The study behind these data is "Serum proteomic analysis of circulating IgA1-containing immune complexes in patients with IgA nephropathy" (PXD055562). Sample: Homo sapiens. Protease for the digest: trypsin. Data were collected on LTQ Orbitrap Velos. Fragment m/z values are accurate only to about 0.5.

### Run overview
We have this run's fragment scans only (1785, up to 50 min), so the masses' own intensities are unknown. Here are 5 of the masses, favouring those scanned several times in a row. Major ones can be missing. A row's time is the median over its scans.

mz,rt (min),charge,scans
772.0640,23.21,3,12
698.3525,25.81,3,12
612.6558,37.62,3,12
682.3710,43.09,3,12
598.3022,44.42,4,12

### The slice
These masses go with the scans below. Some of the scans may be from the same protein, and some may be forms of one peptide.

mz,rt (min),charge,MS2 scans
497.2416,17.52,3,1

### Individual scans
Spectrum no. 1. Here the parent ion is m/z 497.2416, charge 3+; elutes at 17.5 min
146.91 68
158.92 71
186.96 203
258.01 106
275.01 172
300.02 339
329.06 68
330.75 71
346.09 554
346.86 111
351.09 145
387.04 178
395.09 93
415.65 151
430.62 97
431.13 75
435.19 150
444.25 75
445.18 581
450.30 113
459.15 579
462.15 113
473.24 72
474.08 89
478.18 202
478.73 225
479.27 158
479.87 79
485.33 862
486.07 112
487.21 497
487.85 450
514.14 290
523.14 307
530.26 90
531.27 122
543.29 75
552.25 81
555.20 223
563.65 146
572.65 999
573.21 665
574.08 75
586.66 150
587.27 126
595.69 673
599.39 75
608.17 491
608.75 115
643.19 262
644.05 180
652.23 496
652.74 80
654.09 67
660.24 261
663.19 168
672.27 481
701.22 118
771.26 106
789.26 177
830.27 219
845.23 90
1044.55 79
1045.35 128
Sequence: DALSSVQESQVAQQ
P(correct): 98%
Protein: Apolipoprotein C-III (APOC3, P02656)
Marked peaks:
146.91  y1
158.92  a2
186.96  b2
258.01  y2-17
275.01  y2
300.02  b3
329.06  y3-17
346.09  y3
351.09  b7(2+)
387.04  b4
415.65  b8(2+)
445.18  y4
450.30  b9-18(2+) or y8-18(2+)
459.15  b9(2+)
474.08  b5
514.14  b10-18(2+)
523.14  b10(2+)
543.29  y10-18(2+)
555.20  b6-18 or y5-18
563.65  b11-18(2+)
572.65  b11(2+)
573.21  y5 or b6
599.39  b12-18(2+)
608.17  b12(2+)
643.19  y6-17
660.24  y6
663.19  b13-18(2+)
672.27  b13(2+)
701.22  b7
771.26  y7-18
789.26  y7
830.27  b8
1045.35  b10

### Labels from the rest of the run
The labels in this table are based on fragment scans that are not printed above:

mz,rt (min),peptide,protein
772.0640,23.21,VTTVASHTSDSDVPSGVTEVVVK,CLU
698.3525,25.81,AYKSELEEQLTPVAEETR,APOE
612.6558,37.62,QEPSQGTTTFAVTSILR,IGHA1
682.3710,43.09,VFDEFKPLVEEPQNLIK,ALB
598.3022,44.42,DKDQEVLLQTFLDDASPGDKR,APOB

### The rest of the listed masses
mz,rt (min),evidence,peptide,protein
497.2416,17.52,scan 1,DALSSVQESQVAQQ,APOC3